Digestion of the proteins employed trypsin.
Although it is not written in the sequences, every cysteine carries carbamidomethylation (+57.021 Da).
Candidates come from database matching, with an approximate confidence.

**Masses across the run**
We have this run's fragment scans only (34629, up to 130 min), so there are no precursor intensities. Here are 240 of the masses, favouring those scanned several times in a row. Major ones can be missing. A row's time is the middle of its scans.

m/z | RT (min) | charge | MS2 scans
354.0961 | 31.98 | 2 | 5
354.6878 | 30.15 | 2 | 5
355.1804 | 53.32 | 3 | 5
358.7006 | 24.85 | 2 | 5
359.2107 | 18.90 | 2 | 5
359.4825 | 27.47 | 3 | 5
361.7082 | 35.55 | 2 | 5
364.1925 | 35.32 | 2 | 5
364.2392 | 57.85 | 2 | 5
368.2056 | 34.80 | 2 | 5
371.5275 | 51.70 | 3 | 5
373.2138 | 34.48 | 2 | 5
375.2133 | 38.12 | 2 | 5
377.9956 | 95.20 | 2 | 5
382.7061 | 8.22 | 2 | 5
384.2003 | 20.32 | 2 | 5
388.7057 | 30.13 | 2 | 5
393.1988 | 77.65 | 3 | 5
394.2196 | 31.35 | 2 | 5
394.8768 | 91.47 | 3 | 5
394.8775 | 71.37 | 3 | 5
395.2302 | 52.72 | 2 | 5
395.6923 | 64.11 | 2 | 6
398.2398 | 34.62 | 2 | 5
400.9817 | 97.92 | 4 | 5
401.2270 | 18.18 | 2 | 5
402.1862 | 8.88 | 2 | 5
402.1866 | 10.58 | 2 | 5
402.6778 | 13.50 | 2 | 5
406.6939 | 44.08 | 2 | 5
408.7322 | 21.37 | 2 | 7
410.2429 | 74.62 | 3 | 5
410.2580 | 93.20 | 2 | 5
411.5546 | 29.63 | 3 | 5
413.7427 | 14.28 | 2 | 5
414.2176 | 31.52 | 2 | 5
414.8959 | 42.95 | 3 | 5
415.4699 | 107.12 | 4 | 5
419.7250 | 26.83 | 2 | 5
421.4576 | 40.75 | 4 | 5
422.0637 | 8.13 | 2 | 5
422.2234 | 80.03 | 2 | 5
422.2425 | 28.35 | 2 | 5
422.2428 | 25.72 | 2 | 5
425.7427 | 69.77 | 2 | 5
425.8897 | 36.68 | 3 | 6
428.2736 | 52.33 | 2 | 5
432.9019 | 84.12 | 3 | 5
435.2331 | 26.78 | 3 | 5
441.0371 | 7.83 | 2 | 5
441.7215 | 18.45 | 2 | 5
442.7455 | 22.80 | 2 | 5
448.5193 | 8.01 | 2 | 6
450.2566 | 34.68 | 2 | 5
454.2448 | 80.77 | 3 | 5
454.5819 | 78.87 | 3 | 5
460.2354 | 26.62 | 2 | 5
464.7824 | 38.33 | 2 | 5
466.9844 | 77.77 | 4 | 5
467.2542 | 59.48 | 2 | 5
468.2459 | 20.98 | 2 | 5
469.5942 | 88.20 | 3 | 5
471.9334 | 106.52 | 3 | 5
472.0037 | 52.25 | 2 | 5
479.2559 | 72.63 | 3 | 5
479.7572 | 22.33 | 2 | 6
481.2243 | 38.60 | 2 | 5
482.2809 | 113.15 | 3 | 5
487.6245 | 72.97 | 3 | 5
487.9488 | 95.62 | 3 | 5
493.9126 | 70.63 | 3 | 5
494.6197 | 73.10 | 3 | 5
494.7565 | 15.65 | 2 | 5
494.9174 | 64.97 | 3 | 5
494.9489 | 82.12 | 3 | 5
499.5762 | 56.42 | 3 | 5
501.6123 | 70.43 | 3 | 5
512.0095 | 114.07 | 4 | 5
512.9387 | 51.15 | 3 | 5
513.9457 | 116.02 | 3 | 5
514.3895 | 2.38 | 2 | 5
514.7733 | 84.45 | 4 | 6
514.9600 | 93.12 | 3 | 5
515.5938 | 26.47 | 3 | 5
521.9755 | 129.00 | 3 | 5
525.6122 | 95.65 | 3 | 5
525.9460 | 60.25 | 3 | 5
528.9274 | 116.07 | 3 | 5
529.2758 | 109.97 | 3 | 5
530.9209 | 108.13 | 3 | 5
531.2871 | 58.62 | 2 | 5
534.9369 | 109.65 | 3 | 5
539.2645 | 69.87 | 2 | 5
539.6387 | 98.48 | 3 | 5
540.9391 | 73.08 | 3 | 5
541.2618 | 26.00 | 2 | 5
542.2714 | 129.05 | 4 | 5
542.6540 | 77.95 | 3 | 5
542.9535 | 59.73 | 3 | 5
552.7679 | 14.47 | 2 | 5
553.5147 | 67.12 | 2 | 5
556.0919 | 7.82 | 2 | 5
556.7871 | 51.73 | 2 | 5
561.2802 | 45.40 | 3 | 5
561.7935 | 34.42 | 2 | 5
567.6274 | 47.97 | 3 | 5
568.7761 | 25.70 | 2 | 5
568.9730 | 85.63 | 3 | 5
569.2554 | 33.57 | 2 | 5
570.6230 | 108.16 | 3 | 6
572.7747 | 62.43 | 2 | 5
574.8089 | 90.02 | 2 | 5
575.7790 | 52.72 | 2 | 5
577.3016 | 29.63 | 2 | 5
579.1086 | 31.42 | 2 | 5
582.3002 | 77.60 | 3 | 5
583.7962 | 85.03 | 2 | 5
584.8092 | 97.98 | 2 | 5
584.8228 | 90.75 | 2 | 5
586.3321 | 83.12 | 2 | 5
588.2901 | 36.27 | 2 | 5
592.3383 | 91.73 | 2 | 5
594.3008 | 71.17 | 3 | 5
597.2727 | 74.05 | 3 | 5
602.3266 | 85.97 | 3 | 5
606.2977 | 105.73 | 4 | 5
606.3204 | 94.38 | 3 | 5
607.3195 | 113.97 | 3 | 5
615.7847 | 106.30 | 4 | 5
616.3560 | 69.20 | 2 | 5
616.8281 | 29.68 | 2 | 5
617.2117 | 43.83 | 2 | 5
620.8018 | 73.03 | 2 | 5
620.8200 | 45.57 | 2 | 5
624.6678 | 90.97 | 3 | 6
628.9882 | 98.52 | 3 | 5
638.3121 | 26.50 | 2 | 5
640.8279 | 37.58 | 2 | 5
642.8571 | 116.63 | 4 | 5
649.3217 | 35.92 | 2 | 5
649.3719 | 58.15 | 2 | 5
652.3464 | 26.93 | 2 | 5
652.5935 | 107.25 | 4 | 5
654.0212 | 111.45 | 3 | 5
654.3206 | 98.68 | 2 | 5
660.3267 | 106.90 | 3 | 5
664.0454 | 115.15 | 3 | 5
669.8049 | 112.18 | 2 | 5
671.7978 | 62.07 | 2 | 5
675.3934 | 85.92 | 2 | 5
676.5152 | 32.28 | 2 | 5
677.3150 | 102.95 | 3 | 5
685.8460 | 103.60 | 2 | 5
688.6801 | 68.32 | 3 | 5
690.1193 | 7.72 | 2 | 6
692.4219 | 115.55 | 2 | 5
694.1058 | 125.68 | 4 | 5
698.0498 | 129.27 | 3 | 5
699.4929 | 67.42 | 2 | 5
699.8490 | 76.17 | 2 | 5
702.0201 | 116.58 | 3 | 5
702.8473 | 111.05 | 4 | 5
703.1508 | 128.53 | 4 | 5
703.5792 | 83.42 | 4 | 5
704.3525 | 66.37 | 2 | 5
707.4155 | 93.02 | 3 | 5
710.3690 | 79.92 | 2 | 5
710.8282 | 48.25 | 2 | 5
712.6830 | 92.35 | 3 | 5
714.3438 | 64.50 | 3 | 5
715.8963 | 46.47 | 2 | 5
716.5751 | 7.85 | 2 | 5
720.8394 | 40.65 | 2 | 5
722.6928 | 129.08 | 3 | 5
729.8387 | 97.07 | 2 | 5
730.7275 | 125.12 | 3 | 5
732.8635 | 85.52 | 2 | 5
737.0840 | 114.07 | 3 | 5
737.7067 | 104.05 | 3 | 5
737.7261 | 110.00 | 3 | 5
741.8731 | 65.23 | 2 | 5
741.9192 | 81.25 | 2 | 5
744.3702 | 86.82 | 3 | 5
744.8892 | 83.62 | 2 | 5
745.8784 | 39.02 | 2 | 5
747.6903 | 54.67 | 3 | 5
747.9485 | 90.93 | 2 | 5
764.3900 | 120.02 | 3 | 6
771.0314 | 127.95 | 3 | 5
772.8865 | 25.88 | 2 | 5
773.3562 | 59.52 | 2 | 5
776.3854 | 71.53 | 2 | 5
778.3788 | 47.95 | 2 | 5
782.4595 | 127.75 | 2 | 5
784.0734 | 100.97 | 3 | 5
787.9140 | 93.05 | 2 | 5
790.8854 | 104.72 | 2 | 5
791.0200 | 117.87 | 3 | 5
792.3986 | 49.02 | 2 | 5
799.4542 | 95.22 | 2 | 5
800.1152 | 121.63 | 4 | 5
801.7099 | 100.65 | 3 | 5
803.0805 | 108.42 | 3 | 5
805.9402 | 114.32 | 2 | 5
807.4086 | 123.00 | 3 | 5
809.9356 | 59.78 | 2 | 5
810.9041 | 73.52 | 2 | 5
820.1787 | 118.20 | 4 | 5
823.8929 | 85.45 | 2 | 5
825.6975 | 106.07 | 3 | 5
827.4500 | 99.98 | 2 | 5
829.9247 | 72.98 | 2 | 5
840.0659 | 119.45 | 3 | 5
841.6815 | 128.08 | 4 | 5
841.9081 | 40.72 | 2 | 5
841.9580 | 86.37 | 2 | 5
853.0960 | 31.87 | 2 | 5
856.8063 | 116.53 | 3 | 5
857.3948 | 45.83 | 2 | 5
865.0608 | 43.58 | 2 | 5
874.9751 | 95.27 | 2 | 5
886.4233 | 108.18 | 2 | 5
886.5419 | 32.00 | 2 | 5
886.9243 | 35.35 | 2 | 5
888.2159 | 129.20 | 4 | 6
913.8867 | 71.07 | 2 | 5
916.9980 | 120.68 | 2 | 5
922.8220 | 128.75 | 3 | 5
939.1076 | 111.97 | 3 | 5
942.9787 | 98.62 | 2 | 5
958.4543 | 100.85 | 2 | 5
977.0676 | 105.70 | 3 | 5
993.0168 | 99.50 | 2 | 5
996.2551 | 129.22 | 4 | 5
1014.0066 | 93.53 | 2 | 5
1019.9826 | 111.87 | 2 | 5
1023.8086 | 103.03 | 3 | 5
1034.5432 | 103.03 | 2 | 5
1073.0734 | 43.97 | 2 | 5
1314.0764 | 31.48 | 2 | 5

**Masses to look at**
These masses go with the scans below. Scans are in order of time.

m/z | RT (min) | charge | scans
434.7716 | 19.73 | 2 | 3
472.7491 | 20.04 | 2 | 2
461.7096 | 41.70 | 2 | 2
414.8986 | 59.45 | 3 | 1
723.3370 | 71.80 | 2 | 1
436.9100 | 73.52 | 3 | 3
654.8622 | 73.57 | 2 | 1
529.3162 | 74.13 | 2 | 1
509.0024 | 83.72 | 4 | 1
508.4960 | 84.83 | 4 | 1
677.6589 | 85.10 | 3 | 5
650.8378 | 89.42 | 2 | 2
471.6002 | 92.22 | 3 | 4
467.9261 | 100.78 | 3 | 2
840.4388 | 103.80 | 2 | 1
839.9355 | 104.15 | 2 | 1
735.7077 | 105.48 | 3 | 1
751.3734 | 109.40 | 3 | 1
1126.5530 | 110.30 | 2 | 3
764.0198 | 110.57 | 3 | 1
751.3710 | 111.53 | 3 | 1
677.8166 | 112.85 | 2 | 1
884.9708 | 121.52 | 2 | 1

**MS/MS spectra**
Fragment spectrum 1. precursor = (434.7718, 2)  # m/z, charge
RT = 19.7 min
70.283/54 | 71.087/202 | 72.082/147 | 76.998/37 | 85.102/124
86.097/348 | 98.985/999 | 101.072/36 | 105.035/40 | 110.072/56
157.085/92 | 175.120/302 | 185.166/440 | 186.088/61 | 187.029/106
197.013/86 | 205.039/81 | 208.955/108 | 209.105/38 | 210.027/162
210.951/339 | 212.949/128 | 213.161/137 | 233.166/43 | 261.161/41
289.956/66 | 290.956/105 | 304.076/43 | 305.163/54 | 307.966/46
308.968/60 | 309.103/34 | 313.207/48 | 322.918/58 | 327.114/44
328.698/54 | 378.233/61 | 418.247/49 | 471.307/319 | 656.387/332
Ions assigned:
175.120,y_1+ +R
471.307,y_4+ +PAK
656.387,y_6+ +GQ
328.698,y_6++
378.233,y_7++ +V
213.161,b_2+ +LV
185.166,a_2+
72.082,immonium V
86.097,immonium L/I
101.072,immonium Q
Top candidate: LVGQPAKR (90%)

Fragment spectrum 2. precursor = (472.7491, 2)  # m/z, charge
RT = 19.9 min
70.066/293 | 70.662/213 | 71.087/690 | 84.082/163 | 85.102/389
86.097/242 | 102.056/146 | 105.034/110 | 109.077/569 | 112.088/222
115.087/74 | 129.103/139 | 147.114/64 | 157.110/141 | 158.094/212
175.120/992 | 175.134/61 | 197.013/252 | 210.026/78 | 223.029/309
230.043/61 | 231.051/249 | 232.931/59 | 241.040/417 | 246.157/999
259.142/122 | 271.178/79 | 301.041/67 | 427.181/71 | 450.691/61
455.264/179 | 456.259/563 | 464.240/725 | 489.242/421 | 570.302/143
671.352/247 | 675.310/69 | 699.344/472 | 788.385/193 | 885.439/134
Ions assigned:
175.120,y_1+ +R
246.157,y_2+ +A
489.242,y_4+ +NE
675.310,y_6+ +AD
456.259,b_4+
570.302,b_5+ +N
699.344,b_6+ +E
157.110,y_1-H2O+
158.094,y_1-NH3+
671.352,a_6+
464.240,precursor-NH3++
86.097,immonium L/I
102.056,immonium E
112.088,immonium R-NH3
Top candidate: RLADNEAR (99%)

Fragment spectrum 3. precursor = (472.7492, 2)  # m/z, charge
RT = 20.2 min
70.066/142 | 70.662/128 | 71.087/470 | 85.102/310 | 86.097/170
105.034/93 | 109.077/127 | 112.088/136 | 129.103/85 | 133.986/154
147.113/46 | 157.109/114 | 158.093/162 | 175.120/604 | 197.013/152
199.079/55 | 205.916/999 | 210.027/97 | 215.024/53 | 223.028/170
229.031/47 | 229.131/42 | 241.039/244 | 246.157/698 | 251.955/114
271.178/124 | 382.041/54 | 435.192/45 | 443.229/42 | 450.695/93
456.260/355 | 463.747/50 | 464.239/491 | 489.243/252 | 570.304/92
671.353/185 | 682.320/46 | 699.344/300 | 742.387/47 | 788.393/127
The same precursor as scan 2 and at about the same time. Recurring here: that scan's b_4+, b_5+, b_6+, y_1+, y_2+ and y_4+.
Ions assigned:
175.120,y_1+ +R
246.157,y_2+ +A
489.243,y_4+ +NE
788.393,y_7+ +LAD
456.260,b_4+
570.304,b_5+ +N
699.344,b_6+ +E
157.109,y_1-H2O+
158.093,y_1-NH3+
229.131,y_2-NH3+
682.320,b_6-NH3+
671.353,a_6+
463.747,precursor-H2O++
464.239,precursor-NH3++
86.097,immonium L/I
112.088,immonium R-NH3
Top candidate: RLADNEAR (99%)

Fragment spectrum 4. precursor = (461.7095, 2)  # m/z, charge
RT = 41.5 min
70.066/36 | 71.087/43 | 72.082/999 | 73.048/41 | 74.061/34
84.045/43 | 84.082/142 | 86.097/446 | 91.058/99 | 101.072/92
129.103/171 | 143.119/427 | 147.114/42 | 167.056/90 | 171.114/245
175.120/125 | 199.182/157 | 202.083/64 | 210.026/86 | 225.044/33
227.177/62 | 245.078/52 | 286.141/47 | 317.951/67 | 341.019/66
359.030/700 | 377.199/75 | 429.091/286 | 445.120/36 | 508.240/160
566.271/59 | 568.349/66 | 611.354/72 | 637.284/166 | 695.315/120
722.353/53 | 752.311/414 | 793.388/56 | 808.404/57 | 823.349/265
Ions assigned:
175.120,y_1+ +R
377.199,y_3+ +MA
508.240,y_4+ +M
637.284,y_5+ +E
752.311,y_6+ +D
823.349,y_7+ +A
171.114,b_2+ +VA
286.141,b_3+ +D
143.119,a_2+
245.078,internal DE
72.082,immonium V
84.045,immonium E-H2O
Top candidate: VADEMMAR (99%)

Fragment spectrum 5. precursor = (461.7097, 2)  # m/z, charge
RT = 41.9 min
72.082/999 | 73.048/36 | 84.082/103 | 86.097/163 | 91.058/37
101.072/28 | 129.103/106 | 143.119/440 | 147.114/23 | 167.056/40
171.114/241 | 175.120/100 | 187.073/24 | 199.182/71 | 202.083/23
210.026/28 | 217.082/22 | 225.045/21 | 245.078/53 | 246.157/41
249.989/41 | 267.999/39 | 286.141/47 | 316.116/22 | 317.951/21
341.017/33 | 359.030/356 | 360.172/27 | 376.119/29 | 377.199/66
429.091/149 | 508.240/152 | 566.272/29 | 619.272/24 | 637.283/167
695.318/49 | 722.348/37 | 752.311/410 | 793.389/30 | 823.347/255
The same precursor as scan 4 and at about the same time. The peaks in common include that scan's b_2+, b_3+, y_1+, y_3+, y_4+, y_5+, y_6+ and y_7+.
Ions assigned:
175.120,y_1+ +R
246.157,y_2+ +A
377.199,y_3+ +M
508.240,y_4+ +M
637.283,y_5+ +E
752.311,y_6+ +D
823.347,y_7+ +A
171.114,b_2+ +VA
286.141,b_3+ +D
360.172,y_3-NH3+
619.272,y_5-H2O+
143.119,a_2+
187.073,internal AD
217.082,internal DE-CO
245.078,internal DE
316.116,internal ADE
376.119,internal DEM
72.082,immonium V
Top candidate: VADEMMAR (99%)

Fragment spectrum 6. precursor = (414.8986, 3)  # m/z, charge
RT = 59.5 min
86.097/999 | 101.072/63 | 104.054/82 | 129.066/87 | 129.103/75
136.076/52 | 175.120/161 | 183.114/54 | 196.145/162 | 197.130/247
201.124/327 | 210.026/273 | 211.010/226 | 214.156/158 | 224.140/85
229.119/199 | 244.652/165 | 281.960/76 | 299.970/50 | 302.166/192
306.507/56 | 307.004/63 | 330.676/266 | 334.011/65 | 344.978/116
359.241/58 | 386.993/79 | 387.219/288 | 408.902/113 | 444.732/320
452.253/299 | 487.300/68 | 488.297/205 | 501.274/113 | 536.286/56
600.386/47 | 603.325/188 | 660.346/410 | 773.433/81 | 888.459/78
Ions assigned:
175.120,y_1+ +R
488.297,y_4+ +GQK
244.652,y_4++
603.325,y_5+ +N(+0.98)
302.166,y_5++
660.346,y_6+ +G
330.676,y_6++
773.433,y_7+ +L
387.219,y_7++
888.459,y_8+ +D
444.732,y_8++
501.274,y_9++ +I
224.140,b_2-H2O+
452.253,b_4-H2O+
101.072,a_1+
214.156,a_2+
201.124,internal ID-CO
229.119,internal ID
86.097,immonium L/I
Top candidate: QIIDLGN(+0.98)GQKR (99%)

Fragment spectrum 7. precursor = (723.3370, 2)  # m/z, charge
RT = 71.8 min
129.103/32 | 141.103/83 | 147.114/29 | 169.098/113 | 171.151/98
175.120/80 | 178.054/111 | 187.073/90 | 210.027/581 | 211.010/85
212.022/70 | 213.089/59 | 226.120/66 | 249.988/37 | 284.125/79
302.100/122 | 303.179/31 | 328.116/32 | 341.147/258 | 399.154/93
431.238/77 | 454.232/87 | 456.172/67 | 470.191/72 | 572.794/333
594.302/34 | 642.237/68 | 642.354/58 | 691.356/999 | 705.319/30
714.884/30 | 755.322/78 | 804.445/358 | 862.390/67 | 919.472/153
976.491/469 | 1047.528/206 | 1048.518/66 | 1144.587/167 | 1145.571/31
Ions assigned:
175.120,y_1+ +R
303.179,y_2+ +Q
431.238,y_4+ +GA
594.302,y_5+ +Y
691.356,y_6+ +P
804.445,y_7+ +L
919.472,y_8+ +D
976.491,y_9+ +G
1047.528,y_10+ +A
1144.587,y_11+ +P
572.794,y_11++
187.073,b_2+ +AD
302.100,b_3+ +D
399.154,b_4+ +P
470.191,b_5+ +A
642.237,b_7+ +GD
755.322,b_8+ +L
141.103,internal PA-CO
169.098,internal PA
213.089,internal DP
226.120,internal PAG
284.125,internal DPA
328.116,internal DDP
341.147,internal DPAG
454.232,internal PAGDL
Top candidate: ADDPAGDLPYGAQR (99%)

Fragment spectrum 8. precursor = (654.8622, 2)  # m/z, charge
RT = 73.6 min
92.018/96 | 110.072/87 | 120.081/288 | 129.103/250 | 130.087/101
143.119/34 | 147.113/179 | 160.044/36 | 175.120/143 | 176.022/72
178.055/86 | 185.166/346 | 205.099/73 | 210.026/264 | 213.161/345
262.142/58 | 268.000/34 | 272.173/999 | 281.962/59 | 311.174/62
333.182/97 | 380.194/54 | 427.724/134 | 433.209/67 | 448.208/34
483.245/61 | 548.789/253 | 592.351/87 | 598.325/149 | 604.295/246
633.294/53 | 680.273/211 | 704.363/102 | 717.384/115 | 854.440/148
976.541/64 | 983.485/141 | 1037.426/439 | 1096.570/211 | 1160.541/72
Ions assigned:
147.113,y_1+ +K
262.142,y_2+ +D
333.182,y_3+ +A
448.208,y_4+ +D
604.295,y_6+ +GV
717.384,y_7+ +L
854.440,y_8+ +H
427.724,y_8++
983.485,y_9+ +E
1096.570,y_10+ +I
548.789,y_10++
598.325,y_11++ +V
213.161,b_2+ +IV
592.351,b_5+ +IEH
976.541,b_9+
129.103,y_1-H2O+
130.087,y_1-NH3+
483.245,y_9-H2O++
185.166,a_2+
380.194,internal IEH
110.072,immonium H
Top candidate: IVIEHLGVDADK (99%)

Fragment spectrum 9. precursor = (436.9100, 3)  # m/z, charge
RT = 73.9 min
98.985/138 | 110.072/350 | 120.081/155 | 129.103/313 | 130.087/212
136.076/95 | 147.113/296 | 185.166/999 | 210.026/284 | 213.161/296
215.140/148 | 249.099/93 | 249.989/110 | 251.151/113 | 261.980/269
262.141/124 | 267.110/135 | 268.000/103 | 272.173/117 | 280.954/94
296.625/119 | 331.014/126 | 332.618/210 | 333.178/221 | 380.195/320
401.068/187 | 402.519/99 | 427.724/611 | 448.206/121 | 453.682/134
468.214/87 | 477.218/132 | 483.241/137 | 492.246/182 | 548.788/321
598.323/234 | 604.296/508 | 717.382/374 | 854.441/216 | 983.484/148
The same neutral mass as scan 8, in a different charge state and at about the same time. The peaks in common include that scan's y_4+, y_6+, y_7+, y_8+, y_8++, y_9+, y_10++ and y_11++.
Ions assigned:
147.113,y_1+ +K
262.141,y_2+ +D
333.178,y_3+ +A
448.206,y_4+ +D
604.296,y_6+ +GV
717.382,y_7+ +L
854.441,y_8+ +H
427.724,y_8++
983.484,y_9+ +E
492.246,y_9++
548.788,y_10++ +I
598.323,y_11++ +V
213.161,b_2+ +IV
129.103,y_1-H2O+
130.087,y_1-NH3+
483.241,y_9-H2O++
185.166,a_2+
249.099,internal EH-H2O
251.151,internal HL
267.110,internal EH
380.195,internal IEH
110.072,immonium H
Top candidate: IVIEHLGVDADK (99%)

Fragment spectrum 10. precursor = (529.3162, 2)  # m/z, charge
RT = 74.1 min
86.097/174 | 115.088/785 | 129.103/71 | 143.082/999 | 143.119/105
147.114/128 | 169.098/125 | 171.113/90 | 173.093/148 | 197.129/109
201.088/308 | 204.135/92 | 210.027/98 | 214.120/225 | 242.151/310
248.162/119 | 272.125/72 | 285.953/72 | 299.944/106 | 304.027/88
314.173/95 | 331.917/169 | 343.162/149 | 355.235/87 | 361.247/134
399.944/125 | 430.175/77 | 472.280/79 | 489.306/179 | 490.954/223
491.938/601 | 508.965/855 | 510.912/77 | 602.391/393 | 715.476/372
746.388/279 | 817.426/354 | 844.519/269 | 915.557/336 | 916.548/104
Ions assigned:
147.114,y_1+ +K
248.162,y_2+ +T
361.247,y_3+ +L
489.306,y_4+ +Q
602.391,y_5+ +L
715.476,y_6+ +I
844.519,y_7+ +E
915.557,y_8+ +A
143.082,b_2+ +AA
214.120,b_3+ +A
343.162,b_4+ +E
129.103,y_1-H2O+
472.280,y_4-NH3+
115.088,a_2+
173.093,internal AE-CO
201.088,internal AE
242.151,internal LQ
272.125,internal AAE
314.173,internal AEI
355.235,internal ILQ
86.097,immonium L/I
Top candidate: AAAEILQLTK (99%)

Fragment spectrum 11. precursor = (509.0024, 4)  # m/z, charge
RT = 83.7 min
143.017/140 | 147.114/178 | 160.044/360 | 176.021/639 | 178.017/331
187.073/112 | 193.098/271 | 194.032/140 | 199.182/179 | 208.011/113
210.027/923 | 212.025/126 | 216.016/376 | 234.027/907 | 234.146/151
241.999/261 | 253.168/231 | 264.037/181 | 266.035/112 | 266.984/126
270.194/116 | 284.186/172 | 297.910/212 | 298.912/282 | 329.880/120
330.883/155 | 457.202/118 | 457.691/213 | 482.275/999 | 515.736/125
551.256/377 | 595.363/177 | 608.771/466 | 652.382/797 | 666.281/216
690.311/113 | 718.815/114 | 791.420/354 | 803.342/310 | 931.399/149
Ions assigned:
147.114,y_1+ +K
234.146,y_2+ +S
551.256,y_5+ +EGM
666.281,y_6+ +D
803.342,y_7+ +H
931.399,y_8+ +Q
515.736,y_9++ +V
608.771,y_11++ +DA
718.815,y_13++ +GY
270.194,b_2+ +IR
482.275,b_4+ +PD
595.363,b_5+ +I
652.382,b_6+ +G
457.202,y_8-H2O++
457.691,y_8-NH3++
253.168,b_2-NH3+
187.073,internal DA
Top candidate: IRPDIGYDAVQHDEGMSK isolated at M+2 (90%)

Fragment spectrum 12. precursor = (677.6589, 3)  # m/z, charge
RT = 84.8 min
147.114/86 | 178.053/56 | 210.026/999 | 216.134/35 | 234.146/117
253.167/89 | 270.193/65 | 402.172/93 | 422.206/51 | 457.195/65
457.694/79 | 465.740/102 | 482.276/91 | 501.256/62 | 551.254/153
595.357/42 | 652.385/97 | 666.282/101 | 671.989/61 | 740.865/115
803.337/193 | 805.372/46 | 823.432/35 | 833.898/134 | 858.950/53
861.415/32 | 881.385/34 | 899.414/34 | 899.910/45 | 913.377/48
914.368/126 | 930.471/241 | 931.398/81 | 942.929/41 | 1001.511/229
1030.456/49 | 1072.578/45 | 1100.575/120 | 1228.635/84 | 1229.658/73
Ions assigned:
147.114,y_1+ +K
234.146,y_2+ +S
422.206,y_4+ +GM
551.254,y_5+ +E
666.282,y_6+ +D
803.337,y_7+ +H
402.172,y_7++
931.398,y_8+ +Q
1030.456,y_9+ +V
881.385,y_16++
270.193,b_2+ +IR
482.276,b_4+ +PD
595.357,b_5+ +I
652.385,b_6+ +G
930.471,b_8+ +YD
465.740,b_8++
1001.511,b_9+ +A
501.256,b_9++
1100.575,b_10+ +V
1228.635,b_11+ +Q
740.865,b_13++ +HD
833.898,b_15++ +EG
899.414,b_16++ +M
942.929,b_17++ +S
216.134,y_2-H2O+
913.377,y_8-H2O+
914.368,y_8-NH3+
457.195,y_8-H2O++
457.694,y_8-NH3++
253.167,b_2-NH3+
1072.578,a_10+
671.989,precursor-NH3+++
899.910,b_16++ isotope
Top candidate: IRPDIGYDAVQHDEGMSK (99%)

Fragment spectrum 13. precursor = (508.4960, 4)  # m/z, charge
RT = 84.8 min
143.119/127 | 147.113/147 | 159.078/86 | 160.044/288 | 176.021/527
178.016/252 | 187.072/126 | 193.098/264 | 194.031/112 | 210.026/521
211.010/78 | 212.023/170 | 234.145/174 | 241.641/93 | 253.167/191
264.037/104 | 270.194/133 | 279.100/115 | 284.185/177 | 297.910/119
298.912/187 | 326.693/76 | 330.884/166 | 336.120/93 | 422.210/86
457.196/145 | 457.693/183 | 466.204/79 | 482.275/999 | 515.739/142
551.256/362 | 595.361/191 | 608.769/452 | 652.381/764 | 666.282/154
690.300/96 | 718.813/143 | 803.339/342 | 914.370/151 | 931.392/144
The same neutral mass as scan 12, in a different charge state and at about the same time. Recurring here: scan 12's b_6+, y_1+, y_2+, y_4+, y_5+, y_6+, y_7+ and y_8+.
Ions assigned:
147.113,y_1+ +K
234.145,y_2+ +S
422.210,y_4+ +GM
551.256,y_5+ +E
666.282,y_6+ +D
803.339,y_7+ +H
931.392,y_8+ +Q
466.204,y_8++
515.739,y_9++ +V
608.769,y_11++ +DA
690.300,y_12++ +Y
718.813,y_13++ +G
270.194,b_2+ +IR
482.275,b_4+ +PD
241.641,b_4++
595.361,b_5+ +I
652.381,b_6+ +G
326.693,b_6++
914.370,y_8-NH3+
457.196,y_8-H2O++
457.693,y_8-NH3++
253.167,b_2-NH3+
159.078,internal DA-CO
187.072,internal DA
279.100,internal YD
336.120,internal GYD
Top candidate: IRPDIGYDAVQHDEGMSK (99%)

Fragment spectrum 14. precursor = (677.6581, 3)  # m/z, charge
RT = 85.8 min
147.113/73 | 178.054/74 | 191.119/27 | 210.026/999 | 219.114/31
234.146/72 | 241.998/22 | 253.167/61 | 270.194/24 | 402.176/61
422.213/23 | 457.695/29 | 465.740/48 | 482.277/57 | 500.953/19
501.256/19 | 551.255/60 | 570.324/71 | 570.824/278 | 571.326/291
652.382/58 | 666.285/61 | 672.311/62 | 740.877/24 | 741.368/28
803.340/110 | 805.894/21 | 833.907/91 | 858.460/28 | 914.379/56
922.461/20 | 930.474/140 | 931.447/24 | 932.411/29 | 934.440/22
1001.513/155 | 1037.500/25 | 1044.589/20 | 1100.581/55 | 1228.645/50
The same precursor as scan 12. The peaks in common include scan 12's b_15++, y_1+, y_2+, y_4+, y_5+, y_6+, y_7+ and y_7++.
Ions assigned:
147.113,y_1+ +K
234.146,y_2+ +S
422.213,y_4+ +GM
551.255,y_5+ +E
666.285,y_6+ +D
803.340,y_7+ +H
402.176,y_7++
270.194,b_2+ +IR
482.277,b_4+ +PD
652.382,b_6+ +IG
930.474,b_8+ +YD
465.740,b_8++
1001.513,b_9+ +A
501.256,b_9++
1100.581,b_10+ +V
1228.645,b_11+ +Q
740.877,b_13++ +HD
833.907,b_15++ +EG
914.379,y_8-NH3+
457.695,y_8-NH3++
253.167,b_2-NH3+
934.440,b_17-NH3++
Top candidate: IRPDIGYDAVQHDEGMSK (99%)

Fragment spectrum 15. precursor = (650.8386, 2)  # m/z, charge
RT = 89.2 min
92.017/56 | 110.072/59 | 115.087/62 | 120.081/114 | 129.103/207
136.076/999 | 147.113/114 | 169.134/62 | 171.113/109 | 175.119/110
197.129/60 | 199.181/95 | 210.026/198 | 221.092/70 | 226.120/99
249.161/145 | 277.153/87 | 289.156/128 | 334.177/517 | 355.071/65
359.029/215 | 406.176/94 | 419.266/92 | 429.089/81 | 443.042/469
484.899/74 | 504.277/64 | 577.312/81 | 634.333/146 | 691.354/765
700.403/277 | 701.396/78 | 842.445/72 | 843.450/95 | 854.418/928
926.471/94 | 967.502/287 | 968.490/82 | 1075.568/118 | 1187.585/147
Ions assigned:
175.119,y_1+ +R
577.312,y_5+
634.333,y_6+ +G
691.354,y_7+ +G
854.418,y_8+ +Y
967.502,y_9+ +L
1187.585,y_11+ +GY
171.113,b_2+ +IG
334.177,b_3+ +Y
221.092,internal GY
249.161,internal YL-CO
277.153,internal YL
120.081,immonium F
136.076,immonium Y
Top candidate: IGYLYGGPTGFR (99%)

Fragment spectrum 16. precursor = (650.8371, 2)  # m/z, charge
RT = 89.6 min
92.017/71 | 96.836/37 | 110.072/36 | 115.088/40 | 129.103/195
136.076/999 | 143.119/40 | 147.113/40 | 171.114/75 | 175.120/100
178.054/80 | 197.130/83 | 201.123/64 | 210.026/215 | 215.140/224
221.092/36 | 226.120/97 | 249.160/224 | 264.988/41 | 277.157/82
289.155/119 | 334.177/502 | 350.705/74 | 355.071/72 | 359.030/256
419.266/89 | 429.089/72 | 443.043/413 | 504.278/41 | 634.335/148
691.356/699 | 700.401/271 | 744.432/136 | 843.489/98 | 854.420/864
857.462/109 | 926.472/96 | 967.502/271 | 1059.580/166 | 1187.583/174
Same precursor as scan 15 and at about the same time. Recurring here: that scan's b_2+, b_3+, y_1+, y_6+, y_7+, y_8+, y_9+ and y_11+.
Ions assigned:
175.120,y_1+ +R
634.335,y_6+
691.356,y_7+ +G
854.420,y_8+ +Y
967.502,y_9+ +L
1187.583,y_11+ +GY
171.114,b_2+ +IG
334.177,b_3+ +Y
143.119,a_2+
221.092,internal GY
249.160,internal YL-CO
277.157,internal YL
136.076,immonium Y
Top candidate: IGYLYGGPTGFR (99%)

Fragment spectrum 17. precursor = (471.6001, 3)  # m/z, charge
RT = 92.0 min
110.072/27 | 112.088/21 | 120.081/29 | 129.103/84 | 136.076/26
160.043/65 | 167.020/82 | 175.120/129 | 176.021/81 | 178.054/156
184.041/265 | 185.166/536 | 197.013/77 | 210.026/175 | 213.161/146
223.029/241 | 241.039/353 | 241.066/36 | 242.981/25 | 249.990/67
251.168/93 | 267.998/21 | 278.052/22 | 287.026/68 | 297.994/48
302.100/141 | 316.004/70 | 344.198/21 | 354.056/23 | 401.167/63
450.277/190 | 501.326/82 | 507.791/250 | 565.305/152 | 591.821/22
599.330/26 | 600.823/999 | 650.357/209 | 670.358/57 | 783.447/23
Ions assigned:
175.120,y_1+ +R
501.326,y_4+ +AVR
251.168,y_4++
344.198,y_6++ +AD
450.277,y_8++ +VL
507.791,y_9++ +D
565.305,y_10++ +D
600.823,y_11++ +A
650.357,y_12++ +V
213.161,b_2+ +LV
599.330,y_5-NH3+
783.447,y_7-NH3+
591.821,y_11-H2O++
185.166,a_2+
302.100,internal ADD
401.167,internal VADD
112.088,immonium R-NH3
Top candidate: LVADDVLADAVRR (99%)

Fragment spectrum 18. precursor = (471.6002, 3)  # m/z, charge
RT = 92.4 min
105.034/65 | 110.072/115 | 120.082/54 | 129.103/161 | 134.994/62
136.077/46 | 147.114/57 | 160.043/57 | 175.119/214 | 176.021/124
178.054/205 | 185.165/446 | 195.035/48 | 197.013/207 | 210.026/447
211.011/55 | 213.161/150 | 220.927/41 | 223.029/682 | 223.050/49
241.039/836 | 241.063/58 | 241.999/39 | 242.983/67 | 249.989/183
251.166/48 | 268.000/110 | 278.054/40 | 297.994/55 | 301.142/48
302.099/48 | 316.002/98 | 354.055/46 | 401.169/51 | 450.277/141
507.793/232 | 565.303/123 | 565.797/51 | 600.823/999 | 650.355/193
The same precursor as scan 17 and at about the same time. Shared peaks include scan 17's b_2+, y_1+, y_4++, y_8++, y_9++, y_10++, y_11++ and y_12++.
Ions assigned:
175.119,y_1+ +R
251.166,y_4++ +AVR
450.277,y_8++
507.793,y_9++ +D
565.303,y_10++ +D
600.823,y_11++ +A
650.355,y_12++ +V
213.161,b_2+ +LV
185.165,a_2+
302.099,internal ADD
401.169,internal VADD
Top candidate: LVADDVLADAVRR (99%)

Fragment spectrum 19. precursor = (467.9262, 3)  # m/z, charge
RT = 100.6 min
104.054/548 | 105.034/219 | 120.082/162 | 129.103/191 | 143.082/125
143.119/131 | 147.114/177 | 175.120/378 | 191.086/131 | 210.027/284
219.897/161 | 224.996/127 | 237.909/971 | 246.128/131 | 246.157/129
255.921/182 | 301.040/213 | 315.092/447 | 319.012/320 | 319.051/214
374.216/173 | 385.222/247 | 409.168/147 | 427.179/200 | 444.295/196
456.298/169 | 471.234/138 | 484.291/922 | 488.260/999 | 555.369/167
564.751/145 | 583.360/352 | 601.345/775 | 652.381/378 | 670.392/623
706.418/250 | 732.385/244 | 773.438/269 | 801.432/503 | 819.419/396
Ions assigned:
175.120,y_1+ +R
246.157,y_2+ +A
374.216,y_3+ +Q
488.260,y_4+ +N
601.345,y_5+ +L
732.385,y_6+ +M
819.419,y_7+ +S
385.222,b_3+ +RDL
484.291,b_4+ +V
583.360,b_5+ +V
670.392,b_6+ +S
801.432,b_7+ +M
471.234,y_4-NH3+
652.381,b_6-H2O+
456.298,a_4+
773.438,a_7+
104.054,immonium M
Top candidate: RDLVVSMLNQAR (99%)

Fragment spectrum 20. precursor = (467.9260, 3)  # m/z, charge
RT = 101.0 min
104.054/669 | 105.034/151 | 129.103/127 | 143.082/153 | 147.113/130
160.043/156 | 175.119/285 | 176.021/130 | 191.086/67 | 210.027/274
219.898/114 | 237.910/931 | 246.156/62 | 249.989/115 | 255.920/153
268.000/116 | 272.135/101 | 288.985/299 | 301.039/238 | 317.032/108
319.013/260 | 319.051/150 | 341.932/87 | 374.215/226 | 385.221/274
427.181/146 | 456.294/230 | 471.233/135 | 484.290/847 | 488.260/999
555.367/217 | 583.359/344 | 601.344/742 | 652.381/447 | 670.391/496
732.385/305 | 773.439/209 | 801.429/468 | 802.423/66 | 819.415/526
The same precursor as scan 19 and at about the same time. Recurring here: that scan's b_7+, y_1+, y_2+, y_3+, y_4+, y_5+, y_6+ and y_7+.
Ions assigned:
175.119,y_1+ +R
246.156,y_2+ +A
374.215,y_3+ +Q
488.260,y_4+ +N
601.344,y_5+ +L
732.385,y_6+ +M
819.415,y_7+ +S
272.135,b_2+ +RD
385.221,b_3+ +L
484.290,b_4+ +V
583.359,b_5+ +V
670.391,b_6+ +S
801.429,b_7+ +M
471.233,y_4-NH3+
652.381,b_6-H2O+
456.294,a_4+
555.367,a_5+
773.439,a_7+
104.054,immonium M
Top candidate: RDLVVSMLNQAR (99%)

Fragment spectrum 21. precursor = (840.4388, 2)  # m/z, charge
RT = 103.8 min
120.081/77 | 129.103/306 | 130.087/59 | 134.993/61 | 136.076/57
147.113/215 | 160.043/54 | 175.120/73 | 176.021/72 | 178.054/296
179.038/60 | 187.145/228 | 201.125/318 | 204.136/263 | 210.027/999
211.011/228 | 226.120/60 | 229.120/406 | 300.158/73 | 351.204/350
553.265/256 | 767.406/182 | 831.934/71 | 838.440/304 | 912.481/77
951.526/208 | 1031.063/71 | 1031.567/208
Ions assigned:
147.113,y_1+ +K
204.136,y_2+ +G
351.204,y_3+ +F
553.265,y_5+ +SD
767.406,y_7+ +TL
838.440,y_8+ +A
951.526,y_9+ +L
229.120,b_2+ +DL
300.158,b_3+ +A
912.481,b_9+
129.103,y_1-H2O+
130.087,y_1-NH3+
201.125,a_2+
120.081,immonium F
Top candidate: DLADANKLATLSDFGK isolated at M+1 (99%)

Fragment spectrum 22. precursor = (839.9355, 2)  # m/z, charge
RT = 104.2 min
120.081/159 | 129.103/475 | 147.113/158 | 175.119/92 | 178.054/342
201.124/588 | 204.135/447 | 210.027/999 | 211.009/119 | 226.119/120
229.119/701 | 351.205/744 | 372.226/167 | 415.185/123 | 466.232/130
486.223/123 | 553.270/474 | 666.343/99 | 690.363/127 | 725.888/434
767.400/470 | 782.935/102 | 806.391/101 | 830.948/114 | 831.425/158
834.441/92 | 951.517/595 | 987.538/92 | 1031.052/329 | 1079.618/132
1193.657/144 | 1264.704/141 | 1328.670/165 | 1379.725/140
Ions assigned:
147.113,y_1+ +K
204.135,y_2+ +G
351.205,y_3+ +F
466.232,y_4+ +D
553.270,y_5+ +S
666.343,y_6+ +L
767.400,y_7+ +T
951.517,y_9+ +LA
1079.618,y_10+ +K
1193.657,y_11+ +N
1264.704,y_12+ +A
1379.725,y_13+ +D
690.363,y_13++
725.888,y_14++ +A
229.119,b_2+ +DL
415.185,b_4+ +AD
486.223,b_5+ +A
1328.670,b_13+
129.103,y_1-H2O+
201.124,a_2+
830.948,precursor-H2O++
831.425,precursor-NH3++
120.081,immonium F
Top candidate: DLADANKLATLSDFGK (99%)

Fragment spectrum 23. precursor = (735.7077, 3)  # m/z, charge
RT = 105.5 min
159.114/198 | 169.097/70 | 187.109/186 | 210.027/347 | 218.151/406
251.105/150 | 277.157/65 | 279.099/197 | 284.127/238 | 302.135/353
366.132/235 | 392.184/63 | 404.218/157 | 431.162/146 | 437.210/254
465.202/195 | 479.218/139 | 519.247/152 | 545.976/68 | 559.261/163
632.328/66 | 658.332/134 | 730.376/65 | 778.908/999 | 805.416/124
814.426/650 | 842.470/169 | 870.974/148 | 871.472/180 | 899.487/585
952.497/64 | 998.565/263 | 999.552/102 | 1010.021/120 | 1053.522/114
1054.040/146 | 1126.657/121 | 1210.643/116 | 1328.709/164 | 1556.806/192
Ions assigned:
218.151,y_2+ +AK
404.218,y_4+ +AD
519.247,y_5+ +D
632.328,y_6+ +L
842.470,y_8+ +PL
899.487,y_9+ +G
998.565,y_10+ +V
1126.657,y_11+ +K
1328.709,y_13+ +SD
730.376,y_14++ +M
1556.806,y_15+ +P
778.908,y_15++
814.426,y_16++ +A
870.974,y_17++ +I
952.497,y_18++ +Y
1010.021,y_19++ +D
1053.522,y_20++ +S
187.109,b_2+ +VS
302.135,b_3+ +D
465.202,b_4+ +Y
805.416,y_16-H2O++
169.097,b_2-H2O+
284.127,b_3-H2O+
159.114,a_2+
251.105,internal DY-CO
277.157,internal YI
279.099,internal DY
366.132,internal SDY
392.184,internal DYI
431.162,internal PMSD
479.218,internal SDYI
559.261,internal PMSDK
658.332,internal PMSDKV
871.472,y_17++ isotope
Top candidate: VSDYIAPMSDKVGPLLDADAK (99%)

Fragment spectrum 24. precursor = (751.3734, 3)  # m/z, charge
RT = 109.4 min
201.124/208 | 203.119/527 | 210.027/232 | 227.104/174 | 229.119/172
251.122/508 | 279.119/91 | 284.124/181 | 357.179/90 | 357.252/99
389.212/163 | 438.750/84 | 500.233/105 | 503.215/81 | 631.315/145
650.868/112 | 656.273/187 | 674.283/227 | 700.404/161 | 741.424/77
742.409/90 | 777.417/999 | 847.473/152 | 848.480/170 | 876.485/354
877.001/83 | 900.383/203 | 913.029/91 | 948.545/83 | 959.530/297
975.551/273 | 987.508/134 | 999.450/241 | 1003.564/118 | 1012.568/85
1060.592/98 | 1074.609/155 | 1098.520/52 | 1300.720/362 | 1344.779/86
Ions assigned:
777.417,y_6+
389.212,y_6++
876.485,y_7+ +V
438.750,y_7++
975.551,y_8+ +V
1074.609,y_9+ +V
1300.720,y_11+ +PE
650.868,y_11++
987.508,y_18++
279.119,b_2+ +FM
251.122,a_2+
227.104,internal PE
284.124,internal PAD
503.215,internal PEEF
631.315,internal PEEFK
Top candidate: FMPADMTSAPEVVVPEEFKK (90%)
Probably co-isolated: VEQAAGTLHGVIVQFGGQTPLK (3+), giving b_2+ 229.119, b_3+ 357.179, y_3+ 357.252, y_7+ 700.404, y_8+ 847.473

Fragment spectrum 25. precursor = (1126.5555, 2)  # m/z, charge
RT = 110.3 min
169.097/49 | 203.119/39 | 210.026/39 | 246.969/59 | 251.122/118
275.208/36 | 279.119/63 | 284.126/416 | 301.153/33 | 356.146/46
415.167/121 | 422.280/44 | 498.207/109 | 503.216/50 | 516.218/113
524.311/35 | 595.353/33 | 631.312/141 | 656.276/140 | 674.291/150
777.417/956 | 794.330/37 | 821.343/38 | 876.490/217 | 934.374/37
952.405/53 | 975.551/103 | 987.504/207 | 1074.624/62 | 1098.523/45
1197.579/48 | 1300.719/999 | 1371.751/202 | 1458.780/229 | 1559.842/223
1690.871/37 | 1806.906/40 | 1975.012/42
The same neutral mass as scan 24, at another charge. Recurring here: that scan's b_2+, y_6+, y_7+, y_8+, y_9+, y_11+ and y_18++.
Ions assigned:
275.208,y_2+ +KK
422.280,y_3+ +F
777.417,y_6+ +PEE
876.490,y_7+ +V
975.551,y_8+ +V
1074.624,y_9+ +V
1300.719,y_11+ +PE
1371.751,y_12+ +A
1458.780,y_13+ +S
1559.842,y_14+ +T
1690.871,y_15+ +M
987.504,y_18++ +PAD
279.119,b_2+ +FM
794.330,b_7+
952.405,b_9+ +SA
934.374,b_9-H2O+
251.122,a_2+
169.097,internal PA
284.126,internal PAD
356.146,internal PEE
415.167,internal MPAD
503.216,internal PEEF
516.218,internal PADMT
524.311,internal PEVVV
631.312,internal PEEFK
Top candidate: FMPADMTSAPEVVVPEEFKK (99%)

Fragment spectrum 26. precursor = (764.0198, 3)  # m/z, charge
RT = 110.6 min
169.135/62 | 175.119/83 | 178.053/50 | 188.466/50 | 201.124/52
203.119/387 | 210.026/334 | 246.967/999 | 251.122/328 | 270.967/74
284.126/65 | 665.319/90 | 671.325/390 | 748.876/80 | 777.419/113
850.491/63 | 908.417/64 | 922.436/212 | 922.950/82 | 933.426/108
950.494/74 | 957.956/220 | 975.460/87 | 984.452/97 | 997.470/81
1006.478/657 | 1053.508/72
Ions assigned:
777.419,y_6+
748.876,y_13++
922.436,y_16++ +DMT
957.956,y_17++ +A
1006.478,y_18++ +P
671.325,y_18+++
997.470,y_18-H2O++
251.122,a_2+
284.126,internal PAD
Top candidate: FMPADMTSAPEVVVPEEFKK and a calcium ion in place of two protons (+37.947 Da), position not fixed by the fragments (40%)

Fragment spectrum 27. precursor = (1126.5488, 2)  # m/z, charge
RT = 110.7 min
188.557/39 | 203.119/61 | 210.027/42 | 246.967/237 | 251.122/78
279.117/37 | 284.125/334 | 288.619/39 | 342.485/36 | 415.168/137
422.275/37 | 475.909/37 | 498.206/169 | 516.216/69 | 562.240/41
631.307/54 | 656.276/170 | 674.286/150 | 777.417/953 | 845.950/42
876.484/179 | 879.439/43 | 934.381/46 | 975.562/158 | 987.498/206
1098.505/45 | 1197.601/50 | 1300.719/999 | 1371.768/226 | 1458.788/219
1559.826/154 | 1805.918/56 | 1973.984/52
The same precursor as scan 25 and at about the same time. Recurring here: scan 25's y_6+, y_7+, y_8+, y_11+, y_12+, y_13+, y_14+ and y_18++.
Ions assigned:
422.275,y_3+ +FKK
777.417,y_6+ +PEE
876.484,y_7+ +V
975.562,y_8+ +V
1300.719,y_11+ +PEV
1371.768,y_12+ +A
1458.788,y_13+ +S
1559.826,y_14+ +T
845.950,y_15++ +M
1805.918,y_16+ +D
1973.984,y_18+ +PA
987.498,y_18++
279.117,b_2+ +FM
562.240,b_5+ +PAD
934.381,b_9-H2O+
251.122,a_2+
284.125,internal PAD
415.168,internal MPAD
516.216,internal PADMT
631.307,internal PEEFK
Top candidate: FMPADMTSAPEVVVPEEFKK (99%)

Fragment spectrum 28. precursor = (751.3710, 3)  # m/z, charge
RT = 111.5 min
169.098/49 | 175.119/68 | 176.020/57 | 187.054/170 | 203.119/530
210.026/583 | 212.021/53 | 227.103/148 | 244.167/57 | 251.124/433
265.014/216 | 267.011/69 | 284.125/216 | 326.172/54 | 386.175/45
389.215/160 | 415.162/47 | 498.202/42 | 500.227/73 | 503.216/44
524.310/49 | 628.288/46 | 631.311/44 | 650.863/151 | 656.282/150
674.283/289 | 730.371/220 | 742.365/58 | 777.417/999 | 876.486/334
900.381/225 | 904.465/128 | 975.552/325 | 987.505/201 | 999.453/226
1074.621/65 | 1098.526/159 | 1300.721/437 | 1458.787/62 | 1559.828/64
Same neutral mass as scan 25, at another charge. Shared peaks include scan 25's y_6+, y_7+, y_8+, y_9+, y_11+, y_13+, y_14+ and y_18++.
Ions assigned:
777.417,y_6+
389.215,y_6++
876.486,y_7+ +V
975.552,y_8+ +V
1074.621,y_9+ +V
1300.721,y_11+ +PE
650.863,y_11++
1458.787,y_13+ +SA
1559.828,y_14+ +T
987.505,y_18++
251.124,a_2+
169.098,internal PA
227.103,internal PE
284.125,internal PAD
326.172,internal PEV
503.216,internal PEEF
524.310,internal PEVVV
631.311,internal PEEFK
Top candidate: FMPADMTSAPEVVVPEEFKK (90%)

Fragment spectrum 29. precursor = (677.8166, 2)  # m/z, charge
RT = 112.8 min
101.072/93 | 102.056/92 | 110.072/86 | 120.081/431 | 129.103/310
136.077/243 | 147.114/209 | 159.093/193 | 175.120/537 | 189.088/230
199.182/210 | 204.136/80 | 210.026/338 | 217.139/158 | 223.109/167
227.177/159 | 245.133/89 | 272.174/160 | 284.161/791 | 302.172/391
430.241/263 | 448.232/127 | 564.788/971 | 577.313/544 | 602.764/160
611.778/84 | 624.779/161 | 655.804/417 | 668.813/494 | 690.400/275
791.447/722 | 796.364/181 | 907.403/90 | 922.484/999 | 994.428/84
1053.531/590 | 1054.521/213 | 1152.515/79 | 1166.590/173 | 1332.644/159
Ions assigned: -
Top candidate: unknown
Some peaks fit a peptide that may have been co-isolated: STLMMTIFGTPR (2+), giving y_1+ 175.120, b_2+ 189.088, y_2+ 272.174, b_3+ 302.172, y_4+ 430.241, y_5+ 577.313, y_7+ 791.447, y_8+ 922.484

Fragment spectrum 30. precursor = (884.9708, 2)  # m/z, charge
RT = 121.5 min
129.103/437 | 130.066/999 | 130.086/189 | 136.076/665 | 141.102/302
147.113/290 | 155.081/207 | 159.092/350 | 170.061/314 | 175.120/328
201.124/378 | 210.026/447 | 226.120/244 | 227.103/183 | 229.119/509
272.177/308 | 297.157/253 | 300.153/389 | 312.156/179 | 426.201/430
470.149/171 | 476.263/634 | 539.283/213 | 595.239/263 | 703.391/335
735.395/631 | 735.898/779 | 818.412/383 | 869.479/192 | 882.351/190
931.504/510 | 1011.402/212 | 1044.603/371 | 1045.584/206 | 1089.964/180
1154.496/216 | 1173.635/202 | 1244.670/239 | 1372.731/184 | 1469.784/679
Ions assigned:
175.120,y_1+ +R
476.263,y_4+ +PFG
703.391,y_6+ +QV
818.412,y_7+ +D
931.504,y_8+ +I
1173.635,y_10+ +EI
1244.670,y_11+ +A
1372.731,y_13+ +GA
1469.784,y_14+ +P
735.395,y_14++
272.177,a_2+
226.120,internal PGA
297.157,internal PGAA
426.201,internal PGAAE
539.283,internal PGAAEI
159.092,immonium W
735.898,y_14++ isotope
Top candidate: LWPGAAEIIDQVPFGR (99%)

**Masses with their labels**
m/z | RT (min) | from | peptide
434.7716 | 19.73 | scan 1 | LVGQPAKR
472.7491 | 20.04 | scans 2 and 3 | RLADNEAR
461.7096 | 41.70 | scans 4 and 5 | VADEMMAR
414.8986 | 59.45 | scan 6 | QIIDLGN(+0.98)GQKR
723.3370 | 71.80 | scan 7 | ADDPAGDLPYGAQR
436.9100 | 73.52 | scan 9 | IVIEHLGVDADK
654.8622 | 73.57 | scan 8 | IVIEHLGVDADK
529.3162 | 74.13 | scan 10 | AAAEILQLTK
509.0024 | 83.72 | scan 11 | IRPDIGYDAVQHDEGMSK isolated at M+2
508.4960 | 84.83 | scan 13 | IRPDIGYDAVQHDEGMSK
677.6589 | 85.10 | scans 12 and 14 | IRPDIGYDAVQHDEGMSK
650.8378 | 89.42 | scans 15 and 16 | IGYLYGGPTGFR
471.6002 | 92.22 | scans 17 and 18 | LVADDVLADAVRR
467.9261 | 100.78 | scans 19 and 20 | RDLVVSMLNQAR
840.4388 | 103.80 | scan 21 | DLADANKLATLSDFGK isolated at M+1
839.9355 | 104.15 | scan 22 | DLADANKLATLSDFGK
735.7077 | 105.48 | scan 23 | VSDYIAPMSDKVGPLLDADAK
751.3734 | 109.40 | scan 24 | FMPADMTSAPEVVVPEEFKK
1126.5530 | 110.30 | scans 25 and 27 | FMPADMTSAPEVVVPEEFKK
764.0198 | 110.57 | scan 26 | FMPADMTSAPEVVVPEEFKK + a calcium ion in place of two protons (+37.947 Da) (site open) (only a guess)
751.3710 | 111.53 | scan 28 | FMPADMTSAPEVVVPEEFKK
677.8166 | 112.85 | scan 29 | unassigned
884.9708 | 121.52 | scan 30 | LWPGAAEIIDQVPFGR